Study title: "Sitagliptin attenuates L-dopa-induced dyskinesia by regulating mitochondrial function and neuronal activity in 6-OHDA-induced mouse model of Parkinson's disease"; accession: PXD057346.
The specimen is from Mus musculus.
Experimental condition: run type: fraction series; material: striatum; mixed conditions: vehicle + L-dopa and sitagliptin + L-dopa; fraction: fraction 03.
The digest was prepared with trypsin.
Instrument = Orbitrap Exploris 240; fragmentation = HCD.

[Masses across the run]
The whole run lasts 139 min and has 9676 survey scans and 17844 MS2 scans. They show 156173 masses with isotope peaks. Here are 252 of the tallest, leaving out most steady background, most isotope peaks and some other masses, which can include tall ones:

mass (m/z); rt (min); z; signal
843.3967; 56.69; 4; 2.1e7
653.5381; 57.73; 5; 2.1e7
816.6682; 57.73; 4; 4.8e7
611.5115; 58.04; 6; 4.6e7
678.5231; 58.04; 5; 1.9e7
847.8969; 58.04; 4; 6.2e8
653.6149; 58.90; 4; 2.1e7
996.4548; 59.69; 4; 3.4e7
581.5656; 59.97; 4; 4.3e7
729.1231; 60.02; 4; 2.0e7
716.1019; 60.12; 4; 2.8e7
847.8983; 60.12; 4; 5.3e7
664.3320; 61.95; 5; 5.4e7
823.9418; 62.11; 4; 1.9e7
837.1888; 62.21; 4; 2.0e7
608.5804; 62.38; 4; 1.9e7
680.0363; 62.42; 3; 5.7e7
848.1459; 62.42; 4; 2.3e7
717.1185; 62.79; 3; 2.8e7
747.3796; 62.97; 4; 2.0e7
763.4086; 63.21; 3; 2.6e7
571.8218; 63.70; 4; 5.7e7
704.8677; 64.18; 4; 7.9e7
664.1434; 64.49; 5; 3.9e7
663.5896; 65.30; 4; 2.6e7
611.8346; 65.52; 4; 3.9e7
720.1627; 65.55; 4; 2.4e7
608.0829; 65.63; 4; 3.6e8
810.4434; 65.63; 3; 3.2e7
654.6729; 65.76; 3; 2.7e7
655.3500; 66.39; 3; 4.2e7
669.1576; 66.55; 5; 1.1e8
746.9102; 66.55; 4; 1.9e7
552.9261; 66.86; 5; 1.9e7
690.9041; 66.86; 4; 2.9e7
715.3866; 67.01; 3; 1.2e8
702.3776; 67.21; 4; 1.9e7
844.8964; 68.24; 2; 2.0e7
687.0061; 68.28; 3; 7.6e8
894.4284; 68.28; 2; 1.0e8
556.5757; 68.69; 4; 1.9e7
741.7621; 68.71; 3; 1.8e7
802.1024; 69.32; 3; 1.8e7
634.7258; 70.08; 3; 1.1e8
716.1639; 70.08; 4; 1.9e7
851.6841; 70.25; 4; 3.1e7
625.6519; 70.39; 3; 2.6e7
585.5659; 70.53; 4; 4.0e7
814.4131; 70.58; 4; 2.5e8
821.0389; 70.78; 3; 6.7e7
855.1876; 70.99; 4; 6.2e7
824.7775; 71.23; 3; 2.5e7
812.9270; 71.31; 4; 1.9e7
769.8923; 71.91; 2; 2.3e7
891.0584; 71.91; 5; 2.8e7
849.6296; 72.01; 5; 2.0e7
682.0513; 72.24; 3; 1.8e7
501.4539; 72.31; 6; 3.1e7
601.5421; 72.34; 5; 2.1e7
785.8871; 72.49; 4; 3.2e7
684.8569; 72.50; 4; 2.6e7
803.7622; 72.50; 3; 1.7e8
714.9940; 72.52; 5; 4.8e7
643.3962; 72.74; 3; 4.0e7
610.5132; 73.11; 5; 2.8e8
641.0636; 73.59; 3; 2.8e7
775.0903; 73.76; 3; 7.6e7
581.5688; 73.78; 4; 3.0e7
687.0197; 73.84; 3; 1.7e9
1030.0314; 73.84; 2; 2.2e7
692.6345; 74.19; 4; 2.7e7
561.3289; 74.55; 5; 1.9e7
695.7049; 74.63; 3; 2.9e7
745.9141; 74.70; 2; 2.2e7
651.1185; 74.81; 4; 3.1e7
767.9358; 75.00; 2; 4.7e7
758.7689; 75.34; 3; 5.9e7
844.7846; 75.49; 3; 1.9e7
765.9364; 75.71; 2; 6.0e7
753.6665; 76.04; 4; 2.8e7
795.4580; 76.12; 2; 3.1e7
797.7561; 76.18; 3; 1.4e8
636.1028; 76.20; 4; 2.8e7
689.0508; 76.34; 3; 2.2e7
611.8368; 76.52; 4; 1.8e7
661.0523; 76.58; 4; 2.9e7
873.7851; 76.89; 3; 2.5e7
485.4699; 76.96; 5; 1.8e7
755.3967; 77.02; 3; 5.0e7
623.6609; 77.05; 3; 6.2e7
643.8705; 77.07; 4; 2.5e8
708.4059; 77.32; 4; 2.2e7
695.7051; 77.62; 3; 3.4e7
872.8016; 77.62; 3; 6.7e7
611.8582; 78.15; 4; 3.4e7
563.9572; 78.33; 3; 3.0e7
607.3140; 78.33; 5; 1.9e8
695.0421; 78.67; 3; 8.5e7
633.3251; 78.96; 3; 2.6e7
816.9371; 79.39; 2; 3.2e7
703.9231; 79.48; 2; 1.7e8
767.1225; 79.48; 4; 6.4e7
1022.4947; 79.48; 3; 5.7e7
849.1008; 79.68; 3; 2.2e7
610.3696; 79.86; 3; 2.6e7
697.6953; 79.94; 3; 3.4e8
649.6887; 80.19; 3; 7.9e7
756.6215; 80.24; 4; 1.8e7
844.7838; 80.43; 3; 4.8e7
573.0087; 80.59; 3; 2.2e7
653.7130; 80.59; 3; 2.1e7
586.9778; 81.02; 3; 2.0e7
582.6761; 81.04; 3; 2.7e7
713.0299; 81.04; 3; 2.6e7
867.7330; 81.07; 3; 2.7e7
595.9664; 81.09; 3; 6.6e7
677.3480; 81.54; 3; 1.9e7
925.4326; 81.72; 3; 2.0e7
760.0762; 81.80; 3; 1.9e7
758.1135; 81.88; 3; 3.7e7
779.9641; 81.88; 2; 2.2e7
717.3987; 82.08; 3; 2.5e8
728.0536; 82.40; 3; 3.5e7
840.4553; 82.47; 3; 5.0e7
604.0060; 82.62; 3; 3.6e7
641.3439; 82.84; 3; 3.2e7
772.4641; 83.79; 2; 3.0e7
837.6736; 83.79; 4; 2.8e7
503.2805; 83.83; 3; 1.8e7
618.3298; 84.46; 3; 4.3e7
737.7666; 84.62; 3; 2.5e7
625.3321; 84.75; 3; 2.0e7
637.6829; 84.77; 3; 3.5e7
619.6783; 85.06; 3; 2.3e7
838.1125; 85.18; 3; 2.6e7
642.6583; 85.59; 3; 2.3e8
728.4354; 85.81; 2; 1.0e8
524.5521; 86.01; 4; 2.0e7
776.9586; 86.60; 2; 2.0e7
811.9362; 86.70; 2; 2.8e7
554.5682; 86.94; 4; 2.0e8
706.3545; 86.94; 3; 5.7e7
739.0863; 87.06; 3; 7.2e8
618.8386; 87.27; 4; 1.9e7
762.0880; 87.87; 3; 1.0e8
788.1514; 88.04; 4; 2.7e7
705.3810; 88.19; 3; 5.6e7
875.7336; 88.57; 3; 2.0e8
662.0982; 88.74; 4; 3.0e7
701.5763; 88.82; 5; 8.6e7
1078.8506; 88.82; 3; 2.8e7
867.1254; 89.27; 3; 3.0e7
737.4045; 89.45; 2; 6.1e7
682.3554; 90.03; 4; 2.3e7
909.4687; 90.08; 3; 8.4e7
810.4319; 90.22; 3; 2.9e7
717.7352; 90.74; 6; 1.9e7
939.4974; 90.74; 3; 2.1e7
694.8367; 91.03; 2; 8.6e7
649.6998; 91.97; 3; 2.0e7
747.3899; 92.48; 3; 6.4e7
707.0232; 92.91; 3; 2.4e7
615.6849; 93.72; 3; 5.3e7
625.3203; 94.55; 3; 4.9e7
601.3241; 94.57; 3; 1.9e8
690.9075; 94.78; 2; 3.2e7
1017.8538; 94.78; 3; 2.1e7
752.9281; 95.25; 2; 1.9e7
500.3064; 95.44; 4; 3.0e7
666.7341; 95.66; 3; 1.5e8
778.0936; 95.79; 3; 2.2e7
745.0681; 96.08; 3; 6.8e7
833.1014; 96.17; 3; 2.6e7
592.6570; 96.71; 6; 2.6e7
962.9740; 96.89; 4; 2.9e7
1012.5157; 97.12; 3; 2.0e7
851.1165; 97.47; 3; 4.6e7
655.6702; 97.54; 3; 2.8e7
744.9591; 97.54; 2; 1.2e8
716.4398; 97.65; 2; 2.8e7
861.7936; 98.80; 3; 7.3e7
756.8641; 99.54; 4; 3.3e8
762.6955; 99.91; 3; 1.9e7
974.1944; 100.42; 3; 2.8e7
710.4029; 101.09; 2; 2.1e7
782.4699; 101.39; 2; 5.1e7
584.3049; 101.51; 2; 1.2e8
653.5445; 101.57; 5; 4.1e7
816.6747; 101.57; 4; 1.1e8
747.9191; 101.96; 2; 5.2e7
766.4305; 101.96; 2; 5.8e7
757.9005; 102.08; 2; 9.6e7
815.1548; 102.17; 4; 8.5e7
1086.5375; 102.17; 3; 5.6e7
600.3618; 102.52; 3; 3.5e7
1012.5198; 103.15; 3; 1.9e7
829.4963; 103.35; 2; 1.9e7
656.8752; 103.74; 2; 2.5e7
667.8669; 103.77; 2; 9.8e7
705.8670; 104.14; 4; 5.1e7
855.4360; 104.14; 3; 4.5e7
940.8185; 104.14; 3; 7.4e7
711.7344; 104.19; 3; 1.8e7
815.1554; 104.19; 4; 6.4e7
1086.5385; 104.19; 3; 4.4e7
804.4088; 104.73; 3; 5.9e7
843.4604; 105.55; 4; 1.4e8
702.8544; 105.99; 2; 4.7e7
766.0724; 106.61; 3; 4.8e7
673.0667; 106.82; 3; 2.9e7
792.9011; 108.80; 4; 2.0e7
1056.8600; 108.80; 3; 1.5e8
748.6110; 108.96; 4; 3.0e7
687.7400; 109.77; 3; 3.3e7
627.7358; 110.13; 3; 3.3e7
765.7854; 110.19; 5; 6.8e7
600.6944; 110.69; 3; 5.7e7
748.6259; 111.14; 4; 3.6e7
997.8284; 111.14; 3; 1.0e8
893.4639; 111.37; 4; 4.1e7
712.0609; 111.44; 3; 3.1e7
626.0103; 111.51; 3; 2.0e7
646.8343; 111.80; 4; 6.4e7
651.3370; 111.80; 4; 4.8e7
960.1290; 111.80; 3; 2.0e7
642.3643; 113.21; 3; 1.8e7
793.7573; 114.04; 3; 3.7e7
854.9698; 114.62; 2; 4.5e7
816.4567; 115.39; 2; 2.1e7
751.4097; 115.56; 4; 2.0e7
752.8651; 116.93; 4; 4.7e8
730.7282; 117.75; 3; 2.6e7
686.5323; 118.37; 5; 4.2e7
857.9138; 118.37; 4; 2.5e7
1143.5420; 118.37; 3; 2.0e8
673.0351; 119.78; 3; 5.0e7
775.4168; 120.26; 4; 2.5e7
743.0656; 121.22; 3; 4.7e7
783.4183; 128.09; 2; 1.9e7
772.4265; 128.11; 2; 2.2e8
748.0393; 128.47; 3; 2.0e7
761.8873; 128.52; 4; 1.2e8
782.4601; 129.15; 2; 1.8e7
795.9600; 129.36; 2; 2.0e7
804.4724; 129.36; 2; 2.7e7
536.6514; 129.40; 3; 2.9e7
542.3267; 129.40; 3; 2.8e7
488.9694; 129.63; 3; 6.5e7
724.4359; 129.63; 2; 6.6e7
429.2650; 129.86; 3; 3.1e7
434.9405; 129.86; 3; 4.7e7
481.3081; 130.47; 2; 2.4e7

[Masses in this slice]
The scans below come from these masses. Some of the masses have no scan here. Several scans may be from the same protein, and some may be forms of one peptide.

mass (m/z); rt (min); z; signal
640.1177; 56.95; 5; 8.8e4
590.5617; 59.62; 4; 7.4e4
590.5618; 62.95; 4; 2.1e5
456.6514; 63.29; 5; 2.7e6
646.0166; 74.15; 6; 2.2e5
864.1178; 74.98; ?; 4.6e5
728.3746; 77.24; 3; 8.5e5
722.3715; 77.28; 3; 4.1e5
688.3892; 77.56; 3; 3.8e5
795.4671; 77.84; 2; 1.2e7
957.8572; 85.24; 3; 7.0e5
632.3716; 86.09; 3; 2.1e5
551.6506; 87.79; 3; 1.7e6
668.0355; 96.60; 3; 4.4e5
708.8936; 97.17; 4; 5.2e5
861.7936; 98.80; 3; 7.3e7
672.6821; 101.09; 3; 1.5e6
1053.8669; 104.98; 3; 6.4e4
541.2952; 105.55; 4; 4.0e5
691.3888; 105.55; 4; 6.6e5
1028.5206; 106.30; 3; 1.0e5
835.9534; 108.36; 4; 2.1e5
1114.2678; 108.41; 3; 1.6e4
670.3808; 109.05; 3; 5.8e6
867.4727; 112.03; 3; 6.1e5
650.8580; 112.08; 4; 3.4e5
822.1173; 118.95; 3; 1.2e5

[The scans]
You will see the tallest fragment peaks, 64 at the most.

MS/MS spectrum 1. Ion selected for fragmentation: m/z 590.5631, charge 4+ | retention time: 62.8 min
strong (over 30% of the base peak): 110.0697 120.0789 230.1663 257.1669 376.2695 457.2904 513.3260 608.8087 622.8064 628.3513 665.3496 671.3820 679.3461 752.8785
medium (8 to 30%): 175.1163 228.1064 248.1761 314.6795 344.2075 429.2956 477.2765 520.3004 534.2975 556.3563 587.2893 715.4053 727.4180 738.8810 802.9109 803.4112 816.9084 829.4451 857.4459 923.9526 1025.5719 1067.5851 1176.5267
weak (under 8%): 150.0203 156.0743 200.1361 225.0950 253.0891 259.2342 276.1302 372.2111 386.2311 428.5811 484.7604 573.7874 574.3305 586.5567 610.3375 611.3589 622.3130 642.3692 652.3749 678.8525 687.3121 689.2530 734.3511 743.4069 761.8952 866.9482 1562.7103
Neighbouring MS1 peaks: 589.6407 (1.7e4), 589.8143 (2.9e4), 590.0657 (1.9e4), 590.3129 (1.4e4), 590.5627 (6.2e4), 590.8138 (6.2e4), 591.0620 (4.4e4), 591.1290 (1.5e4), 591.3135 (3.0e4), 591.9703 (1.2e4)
Annotation: 376.27 [y1] | 513.33 [y2] | 257.17 [y2^2] | 628.35 [y3] | 314.68 [y3^2] | 727.42 [y4] | 344.21 [b1] | 457.29 [b2] | 556.36 [b3] | 671.38 [b4] | 857.45 [b6] | 587.29 [b8^2] | 622.81 [b9^2] | 679.35 [b10^2] | 752.88 [b11^2] | 816.91 [b12^2] | 923.95 [b14^2] | 610.34 [y3-H2O] | 429.30 [a2] | 829.45 [a6] | 225.10 [int. DH-CO] | 253.09 [int. DH] | 276.13 [int. FQ] | 110.07 [Imm-H] | 120.08 [Imm-F] | 230.17 [tag ion]
Best candidate: [+229.1629]-NLVN[+0.9840]ADRC[+57.0215]ALFQVDHK[+229.1629]
Estimated confidence: 99%
Protein: cAMP and cAMP-inhibited cGMP 3',5'-cyclic phosphodiesterase 10A (Pde10a, Q8CA95)

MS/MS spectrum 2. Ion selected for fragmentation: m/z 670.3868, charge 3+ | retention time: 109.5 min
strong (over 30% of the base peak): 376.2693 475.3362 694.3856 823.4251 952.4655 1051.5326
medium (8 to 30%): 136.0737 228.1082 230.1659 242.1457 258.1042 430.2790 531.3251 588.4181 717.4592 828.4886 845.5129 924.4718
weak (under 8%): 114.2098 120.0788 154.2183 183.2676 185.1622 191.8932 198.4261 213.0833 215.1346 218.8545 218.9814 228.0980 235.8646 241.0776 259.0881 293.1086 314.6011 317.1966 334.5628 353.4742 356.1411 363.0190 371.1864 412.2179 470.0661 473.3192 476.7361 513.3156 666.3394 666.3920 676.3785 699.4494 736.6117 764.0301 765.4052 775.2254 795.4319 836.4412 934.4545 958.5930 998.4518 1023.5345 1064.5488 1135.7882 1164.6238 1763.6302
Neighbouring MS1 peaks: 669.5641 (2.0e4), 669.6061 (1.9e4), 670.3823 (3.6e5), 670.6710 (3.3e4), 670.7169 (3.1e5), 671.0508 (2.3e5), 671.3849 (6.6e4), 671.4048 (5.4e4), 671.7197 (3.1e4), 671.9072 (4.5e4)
Annotation: 376.27 [y1] | 475.34 [y2] | 588.42 [y3] | 717.46 [y4] | 845.51 [y5] | 958.59 [y6] | 317.20 [b1] | 430.28 [b2] | 531.33 [b3] | 694.39 [b4] | 823.43 [b5] | 952.47 [b6] | 1051.53 [b7] | 1164.62 [b8] | 699.45 [y4-H2O] | 828.49 [y5-NH3] | 513.32 [b3-H2O] | 676.38 [b4-H2O] | 934.45 [b6-H2O] | 666.39 [a4] | 795.43 [a5] | 924.47 [a6] | 1023.53 [a7] | 215.13 [int. LT] | 241.08 [int. EE-H2O] | 242.15 [int. LQ] | 258.10 [int. QE] | 259.09 [int. EE] | 293.11 [int. YE] | 371.19 [int. LQE] | 136.07 [Imm-Y] | 230.17 [tag ion]
Best candidate: [+229.1629]-SLTYEEVLQELVK[+229.1629]
Estimated confidence: 90%
Protein: Rab11 family-interacting protein 2 (Rab11fip2, G3XA57)

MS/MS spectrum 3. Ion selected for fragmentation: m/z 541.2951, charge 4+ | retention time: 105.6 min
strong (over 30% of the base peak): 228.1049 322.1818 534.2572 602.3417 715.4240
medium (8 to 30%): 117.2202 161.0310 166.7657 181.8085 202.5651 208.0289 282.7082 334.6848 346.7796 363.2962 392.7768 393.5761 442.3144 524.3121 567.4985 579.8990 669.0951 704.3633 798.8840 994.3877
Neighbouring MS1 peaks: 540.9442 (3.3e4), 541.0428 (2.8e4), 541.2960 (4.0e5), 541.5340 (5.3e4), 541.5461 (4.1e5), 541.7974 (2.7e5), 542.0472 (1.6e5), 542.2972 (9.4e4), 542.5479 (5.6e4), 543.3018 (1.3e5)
Annotation: 322.18 [y2] | 534.26 [y4] | 704.36 [y6] | 442.31 [b2] | 602.34 [b3] | 715.42 [b4]
Best candidate: [+229.1629]-VIC[+57.0215]LVGAGISTSAGIPDFR
Estimated confidence: 90%
Protein: NAD-dependent protein deacetylase sirtuin-2 (Sirt2, Q8VDQ8)

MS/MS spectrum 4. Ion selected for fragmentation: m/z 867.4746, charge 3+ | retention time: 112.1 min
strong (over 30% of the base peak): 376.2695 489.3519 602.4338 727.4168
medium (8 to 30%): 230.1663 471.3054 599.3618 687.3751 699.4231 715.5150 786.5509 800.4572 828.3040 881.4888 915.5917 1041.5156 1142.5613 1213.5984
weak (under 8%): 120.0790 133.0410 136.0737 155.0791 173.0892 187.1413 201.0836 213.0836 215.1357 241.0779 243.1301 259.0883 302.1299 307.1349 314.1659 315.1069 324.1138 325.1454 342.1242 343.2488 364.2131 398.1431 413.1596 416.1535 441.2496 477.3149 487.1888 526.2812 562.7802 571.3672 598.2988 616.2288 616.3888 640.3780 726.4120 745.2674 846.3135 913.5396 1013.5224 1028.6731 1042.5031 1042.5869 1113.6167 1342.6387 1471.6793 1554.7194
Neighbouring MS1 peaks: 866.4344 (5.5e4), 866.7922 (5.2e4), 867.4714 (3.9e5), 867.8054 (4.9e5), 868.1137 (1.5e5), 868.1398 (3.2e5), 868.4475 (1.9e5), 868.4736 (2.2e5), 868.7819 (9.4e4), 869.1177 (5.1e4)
Annotation: 376.27 [y1] | 489.35 [y2] | 602.43 [y3] | 715.52 [y4] | 786.55 [y5] | 915.59 [y6] | 1028.67 [y7] | 343.25 [b1] | 471.31 [b2] | 599.36 [b3] | 727.42 [b4] | 881.49 [b6] | 1041.52 [b7] | 1142.56 [b8] | 1213.60 [b9] | 1342.64 [b10] | 1471.68 [b11] | 1554.72 [b12-H2O] | 571.37 [a3] | 699.42 [a4] | 1013.52 [a7] | 155.08 [int. PG] | 173.09 [int. TA] | 187.14 [int. TL-CO] | 201.08 [int. AE] | 215.14 [int. TL] | 241.08 [int. EE-H2O] | 243.13 [int. LE] | 259.09 [int. EE] | 302.13 [int. TAE] | 314.17 [int. LEA] | 315.11 [int. PGC[+57.0215]] | 416.15 [int. PGC[+57.0215]T] | 487.19 [int. PGC[+57.0215]TA] | 616.23 [int. PGC[+57.0215]TAE] | 133.04 [Imm-C(cam)] | 230.17 [tag ion]
Best candidate: [+229.1629]-LQQQPGC[+57.0215]TAEETLEALILK[+229.1629]
Estimated confidence: 99%
Protein: DNA-directed RNA polymerase subunit (Polr3a, B2RXC6)

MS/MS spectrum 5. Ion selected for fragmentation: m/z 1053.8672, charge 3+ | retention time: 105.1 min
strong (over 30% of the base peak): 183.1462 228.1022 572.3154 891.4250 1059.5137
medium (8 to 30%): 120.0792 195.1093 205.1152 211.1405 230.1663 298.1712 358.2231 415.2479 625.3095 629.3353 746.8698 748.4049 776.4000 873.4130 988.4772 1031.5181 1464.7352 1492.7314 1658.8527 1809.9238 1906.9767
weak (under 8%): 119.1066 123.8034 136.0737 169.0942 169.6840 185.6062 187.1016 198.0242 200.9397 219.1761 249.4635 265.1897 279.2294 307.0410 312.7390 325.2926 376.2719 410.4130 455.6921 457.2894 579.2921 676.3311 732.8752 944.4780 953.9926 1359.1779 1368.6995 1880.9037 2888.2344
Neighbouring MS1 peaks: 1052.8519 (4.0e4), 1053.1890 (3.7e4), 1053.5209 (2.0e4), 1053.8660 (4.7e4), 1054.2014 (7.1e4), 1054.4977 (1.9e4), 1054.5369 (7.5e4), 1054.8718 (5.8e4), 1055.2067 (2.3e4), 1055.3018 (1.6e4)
Annotation: 205.12 [y2] | 415.25 [y4] | 1809.92 [y19] | 1906.98 [y20] | 953.99 [y20^2] | 358.22 [b2] | 457.29 [b3] | 572.32 [b4] | 629.34 [b5] | 776.40 [b6] | 891.43 [b7] | 988.48 [b8] | 1059.51 [b9] | 873.41 [b7-H2O] | 748.40 [a6] | 1031.52 [a9] | 169.09 [int. PA] | 183.15 [int. LP-CO] | 195.11 [int. PP] | 211.14 [int. LP] | 298.17 [int. PLS] | 120.08 [Imm-F] | 230.17 [tag ion]
Best candidate: [+229.1629]-GAVN[+0.9840]GFDPAPPPPGLGSSRPSSAPGMLPLSV
Estimated confidence: 90%
Protein: Nuclear distribution protein nudE-like 1 (Ndel1, Q9ERR1)

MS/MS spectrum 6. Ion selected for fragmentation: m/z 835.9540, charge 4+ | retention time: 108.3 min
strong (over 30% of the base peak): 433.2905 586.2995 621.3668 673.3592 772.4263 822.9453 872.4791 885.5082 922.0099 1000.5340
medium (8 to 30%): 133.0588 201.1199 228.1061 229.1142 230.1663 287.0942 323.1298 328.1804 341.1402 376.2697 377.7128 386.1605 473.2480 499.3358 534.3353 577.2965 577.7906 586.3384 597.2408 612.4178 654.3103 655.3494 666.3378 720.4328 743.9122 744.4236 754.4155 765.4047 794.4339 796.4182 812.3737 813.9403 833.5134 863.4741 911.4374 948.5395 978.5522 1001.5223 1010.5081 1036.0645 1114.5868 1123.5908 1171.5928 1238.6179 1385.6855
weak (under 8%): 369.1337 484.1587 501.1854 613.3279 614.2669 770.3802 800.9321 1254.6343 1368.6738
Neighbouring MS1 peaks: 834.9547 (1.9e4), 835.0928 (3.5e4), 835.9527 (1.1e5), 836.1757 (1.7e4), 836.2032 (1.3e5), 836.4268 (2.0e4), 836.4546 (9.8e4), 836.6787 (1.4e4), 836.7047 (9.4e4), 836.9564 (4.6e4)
Annotation: 376.27 [y1] | 433.29 [y2] | 534.34 [y3] | 621.37 [y4] | 720.43 [y5] | 833.51 [y6] | 948.54 [y7] | 743.91 [y12^2] | 794.43 [y13^2] | 822.95 [y14^2] | 872.48 [y15^2] | 922.01 [y16^2] | 978.55 [y17^2] | 1036.06 [y18^2] | 473.25 [b2] | 673.36 [b4] | 772.43 [b5] | 885.51 [b6] | 1000.53 [b7] | 1171.59 [b9] | 1385.69 [b11] | 1254.63 [b22^2] | 813.94 [y14-H2O^2] | 863.47 [y15-H2O^2] | 655.35 [b4-H2O] | 754.42 [b5-H2O] | 201.12 [int. LS] | 229.11 [int. LD] | 287.09 [int. DNG] | 328.18 [int. VLD] | 386.16 [int. DNGV] | 654.31 [int. PGRLDD] | 230.17 [tag ion]
Best candidate: [+229.1629]-DQLSVLDNGVDIVVGTPGRLDDLVSTGK[+229.1629]
Estimated confidence: 99%
Protein: ATP-dependent RNA helicase DDX1 (Ddx1, Q91VR5)

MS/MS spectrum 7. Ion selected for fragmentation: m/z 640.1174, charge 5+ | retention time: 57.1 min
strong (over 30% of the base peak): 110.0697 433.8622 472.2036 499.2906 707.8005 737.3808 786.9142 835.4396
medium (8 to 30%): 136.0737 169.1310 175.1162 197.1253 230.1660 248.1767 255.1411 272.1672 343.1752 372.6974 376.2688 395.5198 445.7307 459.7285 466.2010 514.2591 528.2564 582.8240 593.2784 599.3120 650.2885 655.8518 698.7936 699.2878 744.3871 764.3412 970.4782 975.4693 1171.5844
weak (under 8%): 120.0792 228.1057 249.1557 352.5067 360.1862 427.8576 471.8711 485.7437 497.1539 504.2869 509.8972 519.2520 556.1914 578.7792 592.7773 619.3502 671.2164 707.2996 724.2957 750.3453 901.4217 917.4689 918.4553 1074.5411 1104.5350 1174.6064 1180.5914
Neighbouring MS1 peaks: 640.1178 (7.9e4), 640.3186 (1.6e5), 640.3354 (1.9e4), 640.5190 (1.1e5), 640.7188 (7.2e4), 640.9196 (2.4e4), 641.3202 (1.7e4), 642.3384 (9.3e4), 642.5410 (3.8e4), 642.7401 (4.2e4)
Annotation: 175.12 [y1] | 272.17 [y2] | 499.29 [y4] | 970.48 [y9] | 485.74 [y9^2] | 599.31 [y11^2] | 655.85 [y12^2] | 737.38 [y13^2] | 786.91 [y14^2] | 835.44 [y15^2] | 744.39 [b4] | 372.70 [b4^2] | 918.46 [b6] | 459.73 [b6^2] | 528.26 [b7^2] | 352.51 [b7^3] | 592.78 [b8^2] | 395.52 [b8^3] | 650.29 [b9^2] | 433.86 [b9^3] | 707.80 [b10^2] | 472.20 [b10^3] | 764.34 [b11^2] | 509.90 [b11^3] | 255.14 [y2-NH3] | 1180.59 [y11-NH3] | 901.42 [b6-NH3] | 519.25 [b7-H2O^2] | 698.79 [b10-H2O^2] | 699.29 [b10-NH3^2] | 169.13 [int. PV-CO] | 197.13 [int. PV] | 360.19 [int. PVY] | 497.15 [int. HEDD] | 504.29 [int. YLAR] | 110.07 [Imm-H] | 136.07 [Imm-Y] | 230.17 [tag ion] | 593.28 [b8^2 13C]
Best candidate: [+229.1629]-RGWDSSHEDDLPVYLARPGTTDQVPR
Estimated confidence: 99%
Protein: Dihydropyrimidinase-like 3 (Dpysl3, E9PWE8)

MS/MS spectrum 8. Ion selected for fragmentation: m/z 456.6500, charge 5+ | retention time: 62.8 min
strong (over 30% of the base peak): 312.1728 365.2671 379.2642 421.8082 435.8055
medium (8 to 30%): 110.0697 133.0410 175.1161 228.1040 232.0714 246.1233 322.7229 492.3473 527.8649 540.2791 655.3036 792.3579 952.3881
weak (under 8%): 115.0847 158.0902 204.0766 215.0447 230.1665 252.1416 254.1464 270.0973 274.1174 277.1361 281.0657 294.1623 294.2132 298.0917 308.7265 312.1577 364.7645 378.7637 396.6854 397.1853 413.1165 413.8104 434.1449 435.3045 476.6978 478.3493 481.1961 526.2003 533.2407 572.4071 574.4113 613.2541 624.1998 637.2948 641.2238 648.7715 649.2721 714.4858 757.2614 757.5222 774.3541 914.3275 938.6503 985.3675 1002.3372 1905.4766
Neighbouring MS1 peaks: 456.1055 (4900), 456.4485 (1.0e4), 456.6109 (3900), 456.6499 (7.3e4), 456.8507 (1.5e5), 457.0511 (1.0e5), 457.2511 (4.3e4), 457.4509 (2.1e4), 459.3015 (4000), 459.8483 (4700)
Annotation: 175.12 [y1] | 312.17 [y2] | 540.28 [y4] | 655.30 [y5] | 792.36 [y6] | 396.69 [y6^2] | 952.39 [y7] | 476.70 [y7^2] | 533.24 [y8^2] | 613.25 [y9^2] | 648.77 [y10^2] | 294.21 [b1^2] | 322.72 [b2^2] | 757.52 [b3] | 379.26 [b3^2] | 435.81 [b4^2] | 492.35 [b5^2] | 527.86 [b6^2] | 158.09 [y1-NH3] | 294.16 [y2-H2O] | 637.29 [y5-H2O] | 774.35 [y6-H2O] | 204.08 [int. AC[+57.0215]-CO] | 232.07 [int. AC[+57.0215]] | 246.12 [int. C[+57.0215]L-CO] | 270.10 [int. C[+57.0215]H-CO] | 274.12 [int. C[+57.0215]L] | 298.09 [int. C[+57.0215]H] | 413.12 [int. C[+57.0215]HD] | 434.14 [int. C[+57.0215]LC[+57.0215]] | 481.20 [int. HDLD] | 526.20 [int. LC[+57.0215]HD] | 110.07 [Imm-H] | 133.04 [Imm-C(cam)] | 230.17 [tag ion] | 397.19 [y6^2 13C] | 649.27 [y10^2 13C]
Best candidate: [+229.1629]-K[+229.1629]GLLIAC[+57.0215]LC[+57.0215]HDLDHR
Estimated confidence: 99%
Protein: cAMP and cAMP-inhibited cGMP 3',5'-cyclic phosphodiesterase 10A (Pde10a, Q8CA95)

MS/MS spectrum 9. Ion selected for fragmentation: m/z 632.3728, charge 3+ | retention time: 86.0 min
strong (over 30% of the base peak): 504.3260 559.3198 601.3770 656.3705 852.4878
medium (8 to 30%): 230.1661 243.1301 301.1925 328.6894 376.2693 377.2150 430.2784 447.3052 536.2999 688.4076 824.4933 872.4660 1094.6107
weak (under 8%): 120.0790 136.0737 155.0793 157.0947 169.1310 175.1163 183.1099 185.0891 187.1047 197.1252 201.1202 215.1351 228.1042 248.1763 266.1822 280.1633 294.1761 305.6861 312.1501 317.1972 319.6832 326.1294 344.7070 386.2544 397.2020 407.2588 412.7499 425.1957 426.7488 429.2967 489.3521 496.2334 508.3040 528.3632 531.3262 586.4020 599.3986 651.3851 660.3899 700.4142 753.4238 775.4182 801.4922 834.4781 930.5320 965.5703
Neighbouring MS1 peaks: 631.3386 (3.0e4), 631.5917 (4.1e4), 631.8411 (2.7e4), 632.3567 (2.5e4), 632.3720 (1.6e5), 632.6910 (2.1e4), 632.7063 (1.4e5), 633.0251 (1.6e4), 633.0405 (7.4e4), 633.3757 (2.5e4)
Annotation: 376.27 [y1] | 447.31 [y2] | 504.33 [y3] | 601.38 [y4] | 301.19 [y4^2] | 688.41 [y5] | 344.71 [y5^2] | 801.49 [y6] | 930.53 [y7] | 317.20 [b1] | 430.28 [b2] | 559.32 [b3] | 656.37 [b4] | 753.42 [b5] | 852.49 [b6] | 965.57 [b7] | 1094.61 [b8] | 429.30 [y2-H2O] | 834.48 [b6-H2O] | 531.33 [a3] | 824.49 [a6] | 155.08 [int. PG] | 157.09 [int. SP-CO] | 169.13 [int. PV-CO] | 183.11 [int. LS-H2O] | 185.09 [int. SP] | 197.13 [int. PV] | 201.12 [int. LS] | 215.14 [int. LE-CO] | 243.13 [int. LE] | 294.18 [int. PPV] | 407.26 [int. PPVL] | 536.30 [int. PPVLE] | 230.17 [tag ion]
Best candidate: [+229.1629]-SLEPPVLELSPGAK[+229.1629]
Estimated confidence: 99%
Protein: Lysine-specific demethylase 5A (Kdm5a, Q3UXZ9)

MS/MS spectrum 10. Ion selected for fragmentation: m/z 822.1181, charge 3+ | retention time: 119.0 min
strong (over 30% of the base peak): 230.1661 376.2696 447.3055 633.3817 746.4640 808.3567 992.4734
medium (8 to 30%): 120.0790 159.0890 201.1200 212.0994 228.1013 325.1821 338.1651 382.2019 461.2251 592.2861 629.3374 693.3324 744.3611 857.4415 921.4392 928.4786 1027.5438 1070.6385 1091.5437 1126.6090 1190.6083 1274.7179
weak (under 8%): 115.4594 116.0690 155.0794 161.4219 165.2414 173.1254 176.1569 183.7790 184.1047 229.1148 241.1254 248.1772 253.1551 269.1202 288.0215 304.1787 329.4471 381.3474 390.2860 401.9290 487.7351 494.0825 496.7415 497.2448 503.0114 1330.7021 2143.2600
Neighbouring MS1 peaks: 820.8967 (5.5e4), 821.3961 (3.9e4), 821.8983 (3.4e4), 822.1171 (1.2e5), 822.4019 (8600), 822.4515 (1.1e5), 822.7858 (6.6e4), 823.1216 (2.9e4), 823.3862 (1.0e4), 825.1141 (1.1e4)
Annotation: 376.27 [y1] | 447.31 [y2] | 633.38 [y3] | 746.46 [y4] | 1070.64 [y7] | 1274.72 [y9] | 592.29 [b3] | 693.33 [b4] | 808.36 [b5] | 921.44 [b6] | 992.47 [b7] | 1091.54 [b8] | 1190.61 [b9] | 629.34 [b4-CH4SO] | 744.36 [b5-CH4SO] | 857.44 [b6-CH4SO] | 928.48 [b7-CH4SO] | 1027.54 [b8-CH4SO] | 1126.61 [b9-CH4SO] | 1330.70 [b11-CH4SO] | 155.08 [int. GP] | 184.10 [int. PN-CO] | 201.12 [int. N[+0.9840]L-CO] | 212.10 [int. PN] | 229.11 [int. N[+0.9840]L] | 269.12 [int. GPN] | 325.18 [int. PNL] | 382.20 [int. GPNL] | 120.08 [Imm-F] | 159.09 [Imm-W] | 230.17 [tag ion]
Best candidate: [+229.1629]-M[+15.9949]TNTN[+0.9840]LAVVFGPNLLWAK[+229.1629]
Estimated confidence: 99%
Protein: Rho GTPase-activating protein 1 (Arhgap1, Q5FWK3)

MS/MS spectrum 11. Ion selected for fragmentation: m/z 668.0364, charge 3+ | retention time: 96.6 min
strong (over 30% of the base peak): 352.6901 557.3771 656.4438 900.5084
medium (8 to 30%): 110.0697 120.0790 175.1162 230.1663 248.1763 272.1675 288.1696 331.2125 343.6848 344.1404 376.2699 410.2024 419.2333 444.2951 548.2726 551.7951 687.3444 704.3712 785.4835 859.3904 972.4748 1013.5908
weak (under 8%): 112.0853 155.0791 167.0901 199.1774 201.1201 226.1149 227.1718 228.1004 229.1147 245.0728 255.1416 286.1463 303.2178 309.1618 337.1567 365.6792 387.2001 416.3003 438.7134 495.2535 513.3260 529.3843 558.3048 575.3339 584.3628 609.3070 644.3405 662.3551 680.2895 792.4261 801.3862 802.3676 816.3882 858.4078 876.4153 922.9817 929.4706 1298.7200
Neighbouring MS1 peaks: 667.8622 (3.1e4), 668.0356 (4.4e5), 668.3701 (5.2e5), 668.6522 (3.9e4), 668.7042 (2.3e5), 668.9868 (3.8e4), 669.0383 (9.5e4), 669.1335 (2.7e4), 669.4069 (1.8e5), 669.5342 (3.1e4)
Annotation: 175.12 [y1] | 272.17 [y2] | 419.23 [y3] | 575.33 [y4] | 288.17 [y4^2] | 704.37 [y5] | 352.69 [y5^2] | 410.20 [y6^2] | 876.42 [y7] | 438.71 [y7^2] | 495.25 [y8^2] | 551.80 [y9^2] | 609.31 [y10^2] | 331.21 [b1] | 444.30 [b2] | 557.38 [b3] | 656.44 [b4] | 785.48 [b5] | 900.51 [b6] | 1013.59 [b7] | 1298.72 [b10] | 792.43 [b12^2] | 255.14 [y2-NH3] | 558.30 [y4-NH3] | 687.34 [y5-NH3] | 343.68 [y5-H2O^2] | 801.39 [y6-H2O] | 802.37 [y6-NH3] | 858.41 [y7-H2O] | 859.39 [y7-NH3] | 972.47 [y8-NH3] | 303.22 [a1] | 416.30 [a2] | 529.38 [a3] | 662.36 [prec-NH3^3] | 199.18 [int. LL-CO] | 201.12 [int. VE-CO] | 227.17 [int. LL] | 229.11 [int. VE] | 245.07 [int. ED] | 286.15 [int. ER] | 344.14 [int. VED] | 112.09 [Imm-R-NH3] | 120.08 [Imm-F] | 230.17 [tag ion]
Best candidate: [+229.1629]-TLLVEDILGDERFPR
Estimated confidence: 99%
Protein: cAMP and cAMP-inhibited cGMP 3',5'-cyclic phosphodiesterase 10A (Pde10a, Q8CA95)

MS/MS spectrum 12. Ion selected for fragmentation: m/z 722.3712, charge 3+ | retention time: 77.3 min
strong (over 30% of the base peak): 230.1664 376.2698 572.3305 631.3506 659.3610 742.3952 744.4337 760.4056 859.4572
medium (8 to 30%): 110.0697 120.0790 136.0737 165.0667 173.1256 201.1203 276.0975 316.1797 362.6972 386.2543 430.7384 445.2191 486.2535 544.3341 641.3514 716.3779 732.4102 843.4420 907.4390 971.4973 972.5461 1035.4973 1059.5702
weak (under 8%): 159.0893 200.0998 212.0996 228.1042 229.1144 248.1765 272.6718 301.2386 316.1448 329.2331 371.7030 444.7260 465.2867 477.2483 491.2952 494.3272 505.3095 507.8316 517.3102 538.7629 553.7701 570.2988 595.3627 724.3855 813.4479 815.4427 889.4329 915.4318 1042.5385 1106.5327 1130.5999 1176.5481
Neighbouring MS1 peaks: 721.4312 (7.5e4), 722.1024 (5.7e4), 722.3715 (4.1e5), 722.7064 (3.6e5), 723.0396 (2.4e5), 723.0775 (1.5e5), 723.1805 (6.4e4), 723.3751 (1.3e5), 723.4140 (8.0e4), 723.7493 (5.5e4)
Annotation: 376.27 [y1] | 491.30 [y2] | 631.35 [y4] | 316.18 [y4^2] | 744.43 [y5] | 859.46 [y6] | 972.55 [y7] | 1059.57 [y8] | 1130.60 [y9] | 329.23 [b1] | 386.25 [b2] | 572.33 [b3] | 659.36 [b4] | 760.41 [b5] | 907.44 [b6] | 1035.50 [b7] | 1106.53 [b8] | 1042.54 [y8-NH3] | 641.35 [b4-H2O] | 742.40 [b5-H2O] | 843.44 [b6-CH4SO] | 889.43 [b6-H2O] | 971.50 [b7-CH4SO] | 301.24 [a1] | 544.33 [a3] | 732.41 [a5] | 173.13 [int. SL-CO] | 200.10 [int. QA] | 201.12 [int. SL] | 229.11 [int. LD] | 276.10 [int. M[+15.9949]Q] | 316.14 [int. SLD] | 159.09 [Imm-W] | 230.17 [tag ion]
Best candidate: [+229.1629]-VGWSTM[+15.9949]QASLDLGT[-18.0106]DK[+229.1629]
Estimated confidence: 85%
Protein: ATP-dependent RNA helicase DDX1 (Ddx1, Q91VR5)

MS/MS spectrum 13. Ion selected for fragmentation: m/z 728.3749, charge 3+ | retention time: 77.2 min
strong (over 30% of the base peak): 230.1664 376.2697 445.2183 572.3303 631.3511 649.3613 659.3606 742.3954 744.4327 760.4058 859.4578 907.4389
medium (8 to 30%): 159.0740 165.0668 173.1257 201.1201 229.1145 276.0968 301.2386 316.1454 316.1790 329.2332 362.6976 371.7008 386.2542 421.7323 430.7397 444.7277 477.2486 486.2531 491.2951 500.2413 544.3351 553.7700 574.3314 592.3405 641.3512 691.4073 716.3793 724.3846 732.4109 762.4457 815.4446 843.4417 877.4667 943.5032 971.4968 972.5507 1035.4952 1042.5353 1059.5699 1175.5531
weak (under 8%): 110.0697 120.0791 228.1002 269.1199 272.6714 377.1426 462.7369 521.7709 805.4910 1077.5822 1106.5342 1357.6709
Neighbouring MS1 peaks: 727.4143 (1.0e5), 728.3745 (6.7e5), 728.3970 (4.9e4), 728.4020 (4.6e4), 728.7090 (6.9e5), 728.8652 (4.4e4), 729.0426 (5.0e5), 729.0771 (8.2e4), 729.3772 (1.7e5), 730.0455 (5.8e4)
Relative to scan 12, this peptide measures about 18.01 Da heavier. The peaks in common include that scan's b3, b4, b5, b6, b7, b8, y1 and y2. Moved by the same mass: scan 12's y4 to 649.36, y5 to 762.45, y6 to 877.47, y8 to 1077.58.
Annotation: 376.27 [y1] | 491.30 [y2] | 592.34 [y3] | 649.36 [y4] | 762.45 [y5] | 877.47 [y6] | 1077.58 [y8] | 329.23 [b1] | 386.25 [b2] | 572.33 [b3] | 659.36 [b4] | 760.41 [b5] | 907.44 [b6] | 1035.50 [b7] | 1106.53 [b8] | 574.33 [y3-H2O] | 631.35 [y4-H2O] | 316.18 [y4-H2O^2] | 744.43 [y5-H2O] | 859.46 [y6-H2O] | 1059.57 [y8-H2O] | 641.35 [b4-H2O] | 742.40 [b5-H2O] | 843.44 [b6-CH4SO] | 971.50 [b7-CH4SO] | 1042.54 [b8-CH4SO] | 1175.55 [b9-H2O] | 1357.67 [b11-CH4SO] | 301.24 [a1] | 544.34 [a3] | 732.41 [a5] | 159.07 [int. AS] | 173.13 [int. SL-CO] | 201.12 [int. SL] | 229.11 [int. LD] | 276.10 [int. M[+15.9949]Q] | 316.15 [int. SLD] | 377.14 [int. TM[+15.9949]Q] | 230.17 [tag ion]
Best candidate: [+229.1629]-VGWSTM[+15.9949]QASLDLGTDK[+229.1629]
Estimated confidence: 99%
Protein: ATP-dependent RNA helicase DDX1 (Ddx1, Q91VR5)

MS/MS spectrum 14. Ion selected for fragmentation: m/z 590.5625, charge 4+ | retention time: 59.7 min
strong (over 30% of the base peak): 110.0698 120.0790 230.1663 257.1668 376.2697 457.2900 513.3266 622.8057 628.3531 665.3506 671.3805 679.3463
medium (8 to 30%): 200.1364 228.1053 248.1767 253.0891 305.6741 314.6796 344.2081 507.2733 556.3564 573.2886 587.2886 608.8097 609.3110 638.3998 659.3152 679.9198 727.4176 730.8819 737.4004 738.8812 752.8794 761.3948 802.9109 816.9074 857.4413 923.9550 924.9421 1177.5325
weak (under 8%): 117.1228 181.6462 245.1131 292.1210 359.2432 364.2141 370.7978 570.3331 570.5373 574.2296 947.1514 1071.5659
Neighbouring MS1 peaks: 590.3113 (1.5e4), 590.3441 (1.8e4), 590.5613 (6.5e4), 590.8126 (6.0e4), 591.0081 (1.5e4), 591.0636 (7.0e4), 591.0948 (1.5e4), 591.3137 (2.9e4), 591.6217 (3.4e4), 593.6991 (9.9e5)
The same precursor as scan 1, but 3 min earlier. The peaks in common include that scan's b12^2, b14^2, y1, y2, y2^2, y3, y3^2 and y4.
Annotation: 376.27 [y1] | 513.33 [y2] | 257.17 [y2^2] | 628.35 [y3] | 314.68 [y3^2] | 727.42 [y4] | 364.21 [y4^2] | 344.21 [b1] | 457.29 [b2] | 556.36 [b3] | 671.38 [b4] | 857.44 [b6] | 507.27 [b7^2] | 587.29 [b8^2] | 622.81 [b9^2] | 679.35 [b10^2] | 752.88 [b11^2] | 816.91 [b12^2] | 923.96 [b14^2] | 359.24 [y1-NH3] | 305.67 [y3-H2O^2] | 253.09 [int. DH] | 110.07 [Imm-H] | 120.08 [Imm-F] | 230.17 [tag ion]
Best candidate: [+229.1629]-NLVN[+0.9840]ADRC[+57.0215]ALFQVDHK[+229.1629]
Estimated confidence: 99%
Protein: cAMP and cAMP-inhibited cGMP 3',5'-cyclic phosphodiesterase 10A (Pde10a, Q8CA95)

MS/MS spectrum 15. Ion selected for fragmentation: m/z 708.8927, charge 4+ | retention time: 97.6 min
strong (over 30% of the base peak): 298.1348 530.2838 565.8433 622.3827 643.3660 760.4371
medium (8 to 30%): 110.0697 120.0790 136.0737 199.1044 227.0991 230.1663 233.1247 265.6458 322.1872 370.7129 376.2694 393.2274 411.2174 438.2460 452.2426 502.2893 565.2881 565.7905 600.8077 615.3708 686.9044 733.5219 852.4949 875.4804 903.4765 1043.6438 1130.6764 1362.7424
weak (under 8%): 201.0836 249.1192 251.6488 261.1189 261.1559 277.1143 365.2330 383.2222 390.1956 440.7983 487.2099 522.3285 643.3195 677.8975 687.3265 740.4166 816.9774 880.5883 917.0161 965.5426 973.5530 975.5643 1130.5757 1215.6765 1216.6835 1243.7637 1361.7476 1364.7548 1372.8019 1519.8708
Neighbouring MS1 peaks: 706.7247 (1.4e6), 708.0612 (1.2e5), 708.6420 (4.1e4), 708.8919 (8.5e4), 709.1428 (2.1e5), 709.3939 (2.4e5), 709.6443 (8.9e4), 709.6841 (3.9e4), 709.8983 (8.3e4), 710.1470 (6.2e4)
Annotation: 376.27 [y1] | 733.52 [y2] | 880.59 [y3] | 440.80 [y3^2] | 1043.64 [y4] | 522.33 [y4^2] | 1130.68 [y5] | 565.84 [y5^2] | 1243.76 [y6] | 622.38 [y6^2] | 1372.80 [y7] | 686.90 [y7^2] | 1519.87 [y8] | 760.44 [y8^2] | 816.98 [y9^2] | 852.49 [y10^2] | 917.02 [y11^2] | 965.54 [y12^2] | 393.23 [b1] | 530.28 [b2] | 265.65 [b2^2] | 643.37 [b3] | 322.19 [b3^2] | 740.42 [b4] | 370.71 [b4^2] | 903.48 [b5] | 452.24 [b5^2] | 565.29 [b7^2] | 600.81 [b8^2] | 677.90 [y7-H2O^2] | 365.23 [a1] | 502.29 [a2] | 615.37 [a3] | 875.48 [a5] | 199.10 [int. PE-CO] | 201.08 [int. EA] | 227.10 [int. PE] | 233.12 [int. PY-CO] | 249.12 [int. FE-CO] | 261.12 [int. PY] | 261.16 [int. IF] | 277.11 [int. FE] | 298.13 [int. PEA] | 390.20 [int. IFE] | 411.22 [int. PEAI] | 487.21 [int. PYPE] | 687.33 [int. PEAIFE] | 110.07 [Imm-H] | 120.08 [Imm-F] | 136.07 [Imm-Y] | 230.17 [tag ion] | 565.79 [b7^2 13C]
Best candidate: [+229.1629]-YHLPYPEAIFEISYFK[+229.1629]K[+229.1629]
Estimated confidence: 99%
Protein: NAD-dependent protein deacetylase sirtuin-2 (Sirt2, Q8VDQ8)

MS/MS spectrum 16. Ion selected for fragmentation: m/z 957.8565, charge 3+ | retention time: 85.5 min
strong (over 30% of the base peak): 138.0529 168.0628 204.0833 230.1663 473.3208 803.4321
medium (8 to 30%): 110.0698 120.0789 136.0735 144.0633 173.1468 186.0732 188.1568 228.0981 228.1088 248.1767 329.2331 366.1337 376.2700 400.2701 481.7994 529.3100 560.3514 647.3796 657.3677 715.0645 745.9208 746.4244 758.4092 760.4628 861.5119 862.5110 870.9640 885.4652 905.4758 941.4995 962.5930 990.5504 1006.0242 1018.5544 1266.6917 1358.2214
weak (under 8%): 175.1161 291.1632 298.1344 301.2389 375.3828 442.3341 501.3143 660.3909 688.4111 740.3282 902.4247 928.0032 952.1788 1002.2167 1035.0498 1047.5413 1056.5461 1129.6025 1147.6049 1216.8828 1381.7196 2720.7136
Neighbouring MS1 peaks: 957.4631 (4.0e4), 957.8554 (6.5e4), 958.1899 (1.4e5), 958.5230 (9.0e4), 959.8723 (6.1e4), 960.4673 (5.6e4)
Annotation: 376.27 [y1] | 473.32 [y2] | 560.35 [y3] | 647.38 [y4] | 760.46 [y5] | 861.51 [y6] | 990.55 [y7] | 1266.69 [y9] | 1381.72 [y10] | 329.23 [b1] | 400.27 [b2] | 529.31 [b3] | 657.37 [b4] | 758.41 [b5] | 905.48 [b6] | 1018.55 [b7] | 688.41 [b8^2] | 745.92 [b9^2] | 803.43 [b10^2] | 941.50 [b12^2] | 1006.02 [b13^2] | 1056.55 [b14^2] | 1047.54 [b14-H2O^2] | 1147.60 [b16-H2O^2] | 301.24 [a1] | 501.31 [a3] | 952.18 [prec-NH3^3] | 120.08 [Imm-F] | 136.07 [Imm-Y] | 230.17 [tag ion] | 746.42 [b9^2 13C] | 862.51 [y6 13C]
Best candidate: [+229.1629]-VAEQTFIK[+229.1629]DDYLETLSSPK[+229.1629]
Estimated confidence: 99%
Protein: SH3-containing GRB2-like protein 3-interacting protein 1 (Sgip1, Q8VD37)

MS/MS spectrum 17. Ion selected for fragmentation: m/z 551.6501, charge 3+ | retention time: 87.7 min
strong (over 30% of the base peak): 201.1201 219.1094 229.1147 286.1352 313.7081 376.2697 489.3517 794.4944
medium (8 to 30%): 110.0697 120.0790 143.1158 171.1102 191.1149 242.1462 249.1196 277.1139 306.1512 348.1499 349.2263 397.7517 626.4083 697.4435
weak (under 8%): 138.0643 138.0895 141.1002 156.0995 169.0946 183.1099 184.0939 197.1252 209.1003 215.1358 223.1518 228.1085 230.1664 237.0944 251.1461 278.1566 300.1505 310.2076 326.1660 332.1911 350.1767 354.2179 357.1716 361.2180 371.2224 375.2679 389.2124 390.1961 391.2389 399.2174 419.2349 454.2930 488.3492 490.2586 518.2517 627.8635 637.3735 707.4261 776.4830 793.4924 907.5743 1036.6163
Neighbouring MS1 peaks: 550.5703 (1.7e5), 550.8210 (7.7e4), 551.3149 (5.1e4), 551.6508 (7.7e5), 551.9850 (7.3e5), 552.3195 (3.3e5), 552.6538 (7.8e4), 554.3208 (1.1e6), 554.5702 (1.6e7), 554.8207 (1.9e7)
Annotation: 376.27 [y1] | 489.35 [y2] | 626.41 [y3] | 313.71 [y3^2] | 697.44 [y4] | 349.23 [y4^2] | 794.49 [y5] | 397.75 [y5^2] | 907.57 [y6] | 454.29 [y6^2] | 1036.62 [y7] | 627.86 [y9^2] | 229.11 [b2] | 286.14 [b3] | 399.22 [b4] | 201.12 [a2] | 371.22 [a4] | 141.10 [int. PA-CO] | 143.12 [int. LG-CO] | 169.09 [int. PA] | 171.11 [int. LG] | 191.11 [int. AF-CO] | 209.10 [int. AH] | 219.11 [int. AF] | 223.15 [int. HI-CO] | 242.15 [int. GLA] | 249.12 [int. FE-CO] | 251.15 [int. HI] | 277.11 [int. FE] | 306.15 [int. PAH] | 332.19 [int. LAF] | 348.15 [int. AFE] | 389.21 [int. GLAF] | 390.20 [int. FEI] | 419.23 [int. IPAH] | 110.07 [Imm-H] | 120.08 [Imm-F] | 230.17 [tag ion]
Best candidate: DLGLAFEIPAHIK[+229.1629]
Estimated confidence: 99%
Protein: ATP-dependent RNA helicase DDX1 (Ddx1, Q91VR5)

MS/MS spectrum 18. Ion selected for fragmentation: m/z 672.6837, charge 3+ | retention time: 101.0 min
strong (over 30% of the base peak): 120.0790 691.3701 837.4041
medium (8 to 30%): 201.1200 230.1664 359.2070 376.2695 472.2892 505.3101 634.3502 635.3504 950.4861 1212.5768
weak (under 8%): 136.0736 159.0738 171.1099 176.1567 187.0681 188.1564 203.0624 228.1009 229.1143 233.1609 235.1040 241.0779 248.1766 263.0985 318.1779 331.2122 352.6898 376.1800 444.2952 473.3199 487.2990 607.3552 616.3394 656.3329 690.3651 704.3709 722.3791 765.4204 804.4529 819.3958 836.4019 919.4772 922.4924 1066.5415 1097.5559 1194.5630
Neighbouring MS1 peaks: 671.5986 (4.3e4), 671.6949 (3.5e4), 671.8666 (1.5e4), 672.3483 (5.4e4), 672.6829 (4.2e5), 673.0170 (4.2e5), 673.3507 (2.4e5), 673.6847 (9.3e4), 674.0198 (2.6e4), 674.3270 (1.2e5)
Annotation: 376.27 [y1] | 505.31 [y2] | 634.35 [y3] | 691.37 [y4] | 804.45 [y5] | 919.48 [y6] | 1066.54 [y7] | 359.21 [b1] | 472.29 [b2] | 635.35 [b3] | 722.38 [b4] | 837.40 [b5] | 950.49 [b6] | 1097.56 [b7] | 1212.58 [b8] | 487.30 [y2-H2O] | 616.34 [y3-H2O] | 704.37 [b4-H2O] | 819.40 [b5-H2O] | 1194.56 [b8-H2O] | 331.21 [a1] | 444.30 [a2] | 607.36 [a3] | 922.49 [a6] | 159.07 [int. GE-CO] | 171.11 [int. IG] | 187.07 [int. GE] | 201.12 [int. DL-CO] | 203.06 [int. SD] | 229.11 [int. DL] | 235.10 [int. FD-CO] | 263.10 [int. FD] | 376.18 [int. DLF] | 120.08 [Imm-F] | 136.07 [Imm-Y] | 230.17 [tag ion]
Best candidate: [+229.1629]-ELYSDLFDIGEEK[+229.1629]
Estimated confidence: 99%
Protein: cAMP and cAMP-inhibited cGMP 3',5'-cyclic phosphodiesterase 10A (Pde10a, Q8CA95)

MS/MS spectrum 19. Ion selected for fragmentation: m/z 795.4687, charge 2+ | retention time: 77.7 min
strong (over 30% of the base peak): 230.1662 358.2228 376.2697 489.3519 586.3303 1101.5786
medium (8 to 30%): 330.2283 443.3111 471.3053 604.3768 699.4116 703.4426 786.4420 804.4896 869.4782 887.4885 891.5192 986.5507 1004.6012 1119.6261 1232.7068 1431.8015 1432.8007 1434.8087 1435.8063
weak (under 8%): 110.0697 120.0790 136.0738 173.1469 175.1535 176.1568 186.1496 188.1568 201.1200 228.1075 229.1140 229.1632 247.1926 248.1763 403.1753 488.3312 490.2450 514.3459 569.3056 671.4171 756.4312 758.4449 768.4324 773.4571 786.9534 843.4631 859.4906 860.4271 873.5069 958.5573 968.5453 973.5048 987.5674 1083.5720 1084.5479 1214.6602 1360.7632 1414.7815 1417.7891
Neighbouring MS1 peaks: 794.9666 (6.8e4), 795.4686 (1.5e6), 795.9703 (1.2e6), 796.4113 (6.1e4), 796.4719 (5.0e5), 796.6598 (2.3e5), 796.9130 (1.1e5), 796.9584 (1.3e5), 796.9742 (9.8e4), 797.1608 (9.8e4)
Annotation: 376.27 [y1] | 489.35 [y2] | 604.38 [y3] | 703.44 [y4] | 804.49 [y5] | 891.52 [y6] | 1004.60 [y7] | 1119.63 [y8] | 1232.71 [y9] | 358.22 [b1] | 471.31 [b2] | 586.33 [b3] | 699.41 [b4] | 786.44 [b5] | 887.49 [b6] | 986.55 [b7] | 1101.58 [b8] | 1214.66 [b9] | 873.51 [y6-H2O] | 987.57 [y7-NH3] | 569.31 [b3-NH3] | 768.43 [b5-H2O] | 869.48 [b6-H2O] | 968.55 [b7-H2O] | 1083.57 [b8-H2O] | 1084.55 [b8-NH3] | 330.23 [a1] | 443.31 [a2] | 671.42 [a4] | 758.44 [a5] | 859.49 [a6] | 958.56 [a7] | 786.95 [prec-NH3^2] | 201.12 [int. LS] | 229.11 [int. ID] | 403.18 [int. STVD] | 230.17 [tag ion]
Best candidate: [+229.1629]-QIDLSTVDLK[+229.1629]
Estimated confidence: 99%
Protein: Mesencephalic astrocyte-derived neurotrophic factor (Manf, Q9CXI5)

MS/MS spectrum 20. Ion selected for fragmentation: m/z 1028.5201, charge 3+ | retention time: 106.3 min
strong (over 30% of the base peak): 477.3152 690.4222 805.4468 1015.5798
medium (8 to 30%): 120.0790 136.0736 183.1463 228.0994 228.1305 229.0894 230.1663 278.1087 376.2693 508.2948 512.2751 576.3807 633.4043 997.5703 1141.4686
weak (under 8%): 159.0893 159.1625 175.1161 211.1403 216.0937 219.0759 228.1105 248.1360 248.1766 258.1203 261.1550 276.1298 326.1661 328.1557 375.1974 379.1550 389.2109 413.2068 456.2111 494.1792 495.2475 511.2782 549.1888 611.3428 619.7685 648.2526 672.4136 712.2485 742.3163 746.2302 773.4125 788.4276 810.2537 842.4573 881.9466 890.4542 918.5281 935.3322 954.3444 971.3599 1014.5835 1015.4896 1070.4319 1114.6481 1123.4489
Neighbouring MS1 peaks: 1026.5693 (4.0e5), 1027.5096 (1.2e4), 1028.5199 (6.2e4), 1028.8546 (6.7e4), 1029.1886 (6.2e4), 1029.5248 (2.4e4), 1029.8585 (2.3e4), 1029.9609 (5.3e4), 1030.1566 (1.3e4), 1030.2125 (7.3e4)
Annotation: 376.27 [y1] | 477.32 [y2] | 576.38 [y3] | 633.40 [y4] | 690.42 [y5] | 805.45 [y6] | 918.53 [y7] | 1015.58 [y8] | 508.29 [y8^2] | 1114.65 [y9] | 278.11 [b2] | 379.16 [b3] | 494.18 [b4] | 712.25 [b6] | 971.36 [b9] | 1070.43 [b10] | 1141.47 [b11] | 672.41 [y5-H2O] | 788.43 [y6-NH3] | 997.57 [y8-H2O] | 648.25 [b6-CH4SO] | 1123.45 [b11-H2O] | 183.15 [int. PI-CO] | 211.14 [int. PI] | 216.09 [int. NT] | 219.08 [int. AM[+15.9949]] | 228.13 [int. LN] | 229.09 [int. NN] | 248.14 [int. QF-CO] | 261.16 [int. FL] | 276.13 [int. QF] | 326.17 [int. PID] | 328.16 [int. NNV] | 375.20 [int. VQF] | 389.21 [int. QFL] | 413.21 [int. ALNN] | 456.21 [int. NNVQ] | 120.08 [Imm-F] | 136.07 [Imm-Y] | 230.17 [tag ion]
Best candidate: YNTDAM[+15.9949]STAVALNNVQFLVPIDGGVTK[+229.1629]
Estimated confidence: 99%
Protein: SH3-containing GRB2-like protein 3-interacting protein 1 (Sgip1, Q8VD37)

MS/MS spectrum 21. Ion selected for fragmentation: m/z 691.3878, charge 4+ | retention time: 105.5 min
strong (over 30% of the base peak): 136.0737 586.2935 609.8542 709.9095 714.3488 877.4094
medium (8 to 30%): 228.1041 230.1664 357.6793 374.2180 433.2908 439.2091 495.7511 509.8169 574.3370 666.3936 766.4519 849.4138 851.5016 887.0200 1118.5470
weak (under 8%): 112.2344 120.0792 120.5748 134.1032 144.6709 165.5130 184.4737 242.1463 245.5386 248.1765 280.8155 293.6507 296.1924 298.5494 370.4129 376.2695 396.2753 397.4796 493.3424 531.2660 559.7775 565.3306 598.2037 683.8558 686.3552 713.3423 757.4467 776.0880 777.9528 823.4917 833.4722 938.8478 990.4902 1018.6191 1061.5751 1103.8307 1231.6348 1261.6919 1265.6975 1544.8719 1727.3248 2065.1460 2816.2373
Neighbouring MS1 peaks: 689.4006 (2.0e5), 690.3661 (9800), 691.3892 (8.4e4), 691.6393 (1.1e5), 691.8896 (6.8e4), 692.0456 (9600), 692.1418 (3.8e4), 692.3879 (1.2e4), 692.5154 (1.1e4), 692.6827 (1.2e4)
Annotation: 376.27 [y1] | 433.29 [y2] | 1018.62 [y5] | 509.82 [y5^2] | 574.34 [y6^2] | 609.85 [y7^2] | 666.39 [y8^2] | 709.91 [y9^2] | 766.45 [y10^2] | 851.50 [y12^2] | 887.02 [y13^2] | 374.22 [b2] | 586.29 [b4] | 714.35 [b5] | 877.41 [b6] | 990.49 [b7] | 1118.55 [b9] | 1231.63 [b10] | 565.33 [y6-H2O^2] | 757.45 [y10-H2O^2] | 686.36 [a5] | 849.41 [a6] | 242.15 [int. LAG] | 136.07 [Imm-Y] | 230.17 [tag ion]
Best candidate: [+229.1629]-GSPDQYLAGLLSLAENNK[+229.1629]GK[+229.1629]
Estimated confidence: 99%
Protein: Deoxyribonuclease TATDN1 (Tatdn1, Q6P8M1)

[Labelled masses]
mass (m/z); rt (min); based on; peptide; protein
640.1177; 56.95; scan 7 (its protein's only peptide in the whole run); [+229.1629]-RGWDSSHEDDLPVYLARPGTTDQVPR; Dpysl3 (rests on one peptide)
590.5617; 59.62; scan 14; [+229.1629]-NLVN[+0.9840]ADRC[+57.0215]ALFQVDHK[+229.1629]; Pde10a
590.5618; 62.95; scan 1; [+229.1629]-NLVN[+0.9840]ADRC[+57.0215]ALFQVDHK[+229.1629]; Pde10a
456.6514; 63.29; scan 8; [+229.1629]-K[+229.1629]GLLIAC[+57.0215]LC[+57.0215]HDLDHR; Pde10a
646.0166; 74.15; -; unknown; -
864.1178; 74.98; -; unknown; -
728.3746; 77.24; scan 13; [+229.1629]-VGWSTM[+15.9949]QASLDLGTDK[+229.1629]; Ddx1
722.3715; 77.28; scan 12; [+229.1629]-VGWSTM[+15.9949]QASLDLGT[-18.0106]DK[+229.1629]; Ddx1
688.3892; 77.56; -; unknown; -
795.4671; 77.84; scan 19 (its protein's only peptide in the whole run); [+229.1629]-QIDLSTVDLK[+229.1629]; Manf (rests on one peptide)
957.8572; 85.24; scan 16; [+229.1629]-VAEQTFIK[+229.1629]DDYLETLSSPK[+229.1629]; Sgip1
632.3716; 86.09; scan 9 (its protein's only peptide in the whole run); [+229.1629]-SLEPPVLELSPGAK[+229.1629]; Kdm5a (rests on one peptide)
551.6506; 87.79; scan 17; DLGLAFEIPAHIK[+229.1629]; Ddx1
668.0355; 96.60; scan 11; [+229.1629]-TLLVEDILGDERFPR; Pde10a
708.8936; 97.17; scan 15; [+229.1629]-YHLPYPEAIFEISYFK[+229.1629]K[+229.1629]; Sirt2
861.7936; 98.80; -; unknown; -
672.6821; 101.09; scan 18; [+229.1629]-ELYSDLFDIGEEK[+229.1629]; Pde10a
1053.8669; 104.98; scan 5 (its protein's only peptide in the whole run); [+229.1629]-GAVN[+0.9840]GFDPAPPPPGLGSSRPSSAPGMLPLSV; Ndel1 (rests on one peptide)
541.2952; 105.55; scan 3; [+229.1629]-VIC[+57.0215]LVGAGISTSAGIPDFR; Sirt2
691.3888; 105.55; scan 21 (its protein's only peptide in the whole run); [+229.1629]-GSPDQYLAGLLSLAENNK[+229.1629]GK[+229.1629]; Tatdn1 (rests on one peptide)
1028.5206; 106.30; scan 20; YNTDAM[+15.9949]STAVALNNVQFLVPIDGGVTK[+229.1629]; Sgip1
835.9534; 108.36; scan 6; [+229.1629]-DQLSVLDNGVDIVVGTPGRLDDLVSTGK[+229.1629]; Ddx1
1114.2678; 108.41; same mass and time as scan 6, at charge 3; [+229.1629]-DQLSVLDNGVDIVVGTPGRLDDLVSTGK[+229.1629]; Ddx1
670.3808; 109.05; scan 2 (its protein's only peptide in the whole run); [+229.1629]-SLTYEEVLQELVK[+229.1629]; Rab11fip2 (rests on one peptide)
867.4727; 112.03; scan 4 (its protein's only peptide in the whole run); [+229.1629]-LQQQPGC[+57.0215]TAEETLEALILK[+229.1629]; Polr3a (rests on one peptide)
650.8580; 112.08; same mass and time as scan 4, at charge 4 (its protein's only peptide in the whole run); [+229.1629]-LQQQPGC[+57.0215]TAEETLEALILK[+229.1629]; Polr3a (rests on one peptide)
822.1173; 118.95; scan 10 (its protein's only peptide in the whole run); [+229.1629]-M[+15.9949]TNTN[+0.9840]LAVVFGPNLLWAK[+229.1629]; Arhgap1 (rests on one peptide)

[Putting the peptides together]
- Scans 1, 8, 11, 14 and 18: 4 peptides of cAMP and cAMP-inhibited cGMP 3',5'-cyclic phosphodiesterase 10A (Pde10a, Q8CA95). These scans cover residues 165-179, 284-299, 302-314 and 548-562 of its 790 residues.
- Scans 3 and 15: 2 peptides of NAD-dependent protein deacetylase sirtuin-2 (Sirt2, Q8VDQ8). These scans cover residues 79-97 and 110-126 of its 389 residues.
- Scans 6, 12, 13 and 17: 3 peptides of ATP-dependent RNA helicase DDX1 (Ddx1, Q91VR5). These scans cover residues 147-162, 211-223 and 331-358 of its 740 residues.
- Scans 16 and 20: 2 peptides of SH3-containing GRB2-like protein 3-interacting protein 1 (Sgip1, Q8VD37). These scans cover residues 382-400 and 687-713 of its 806 residues.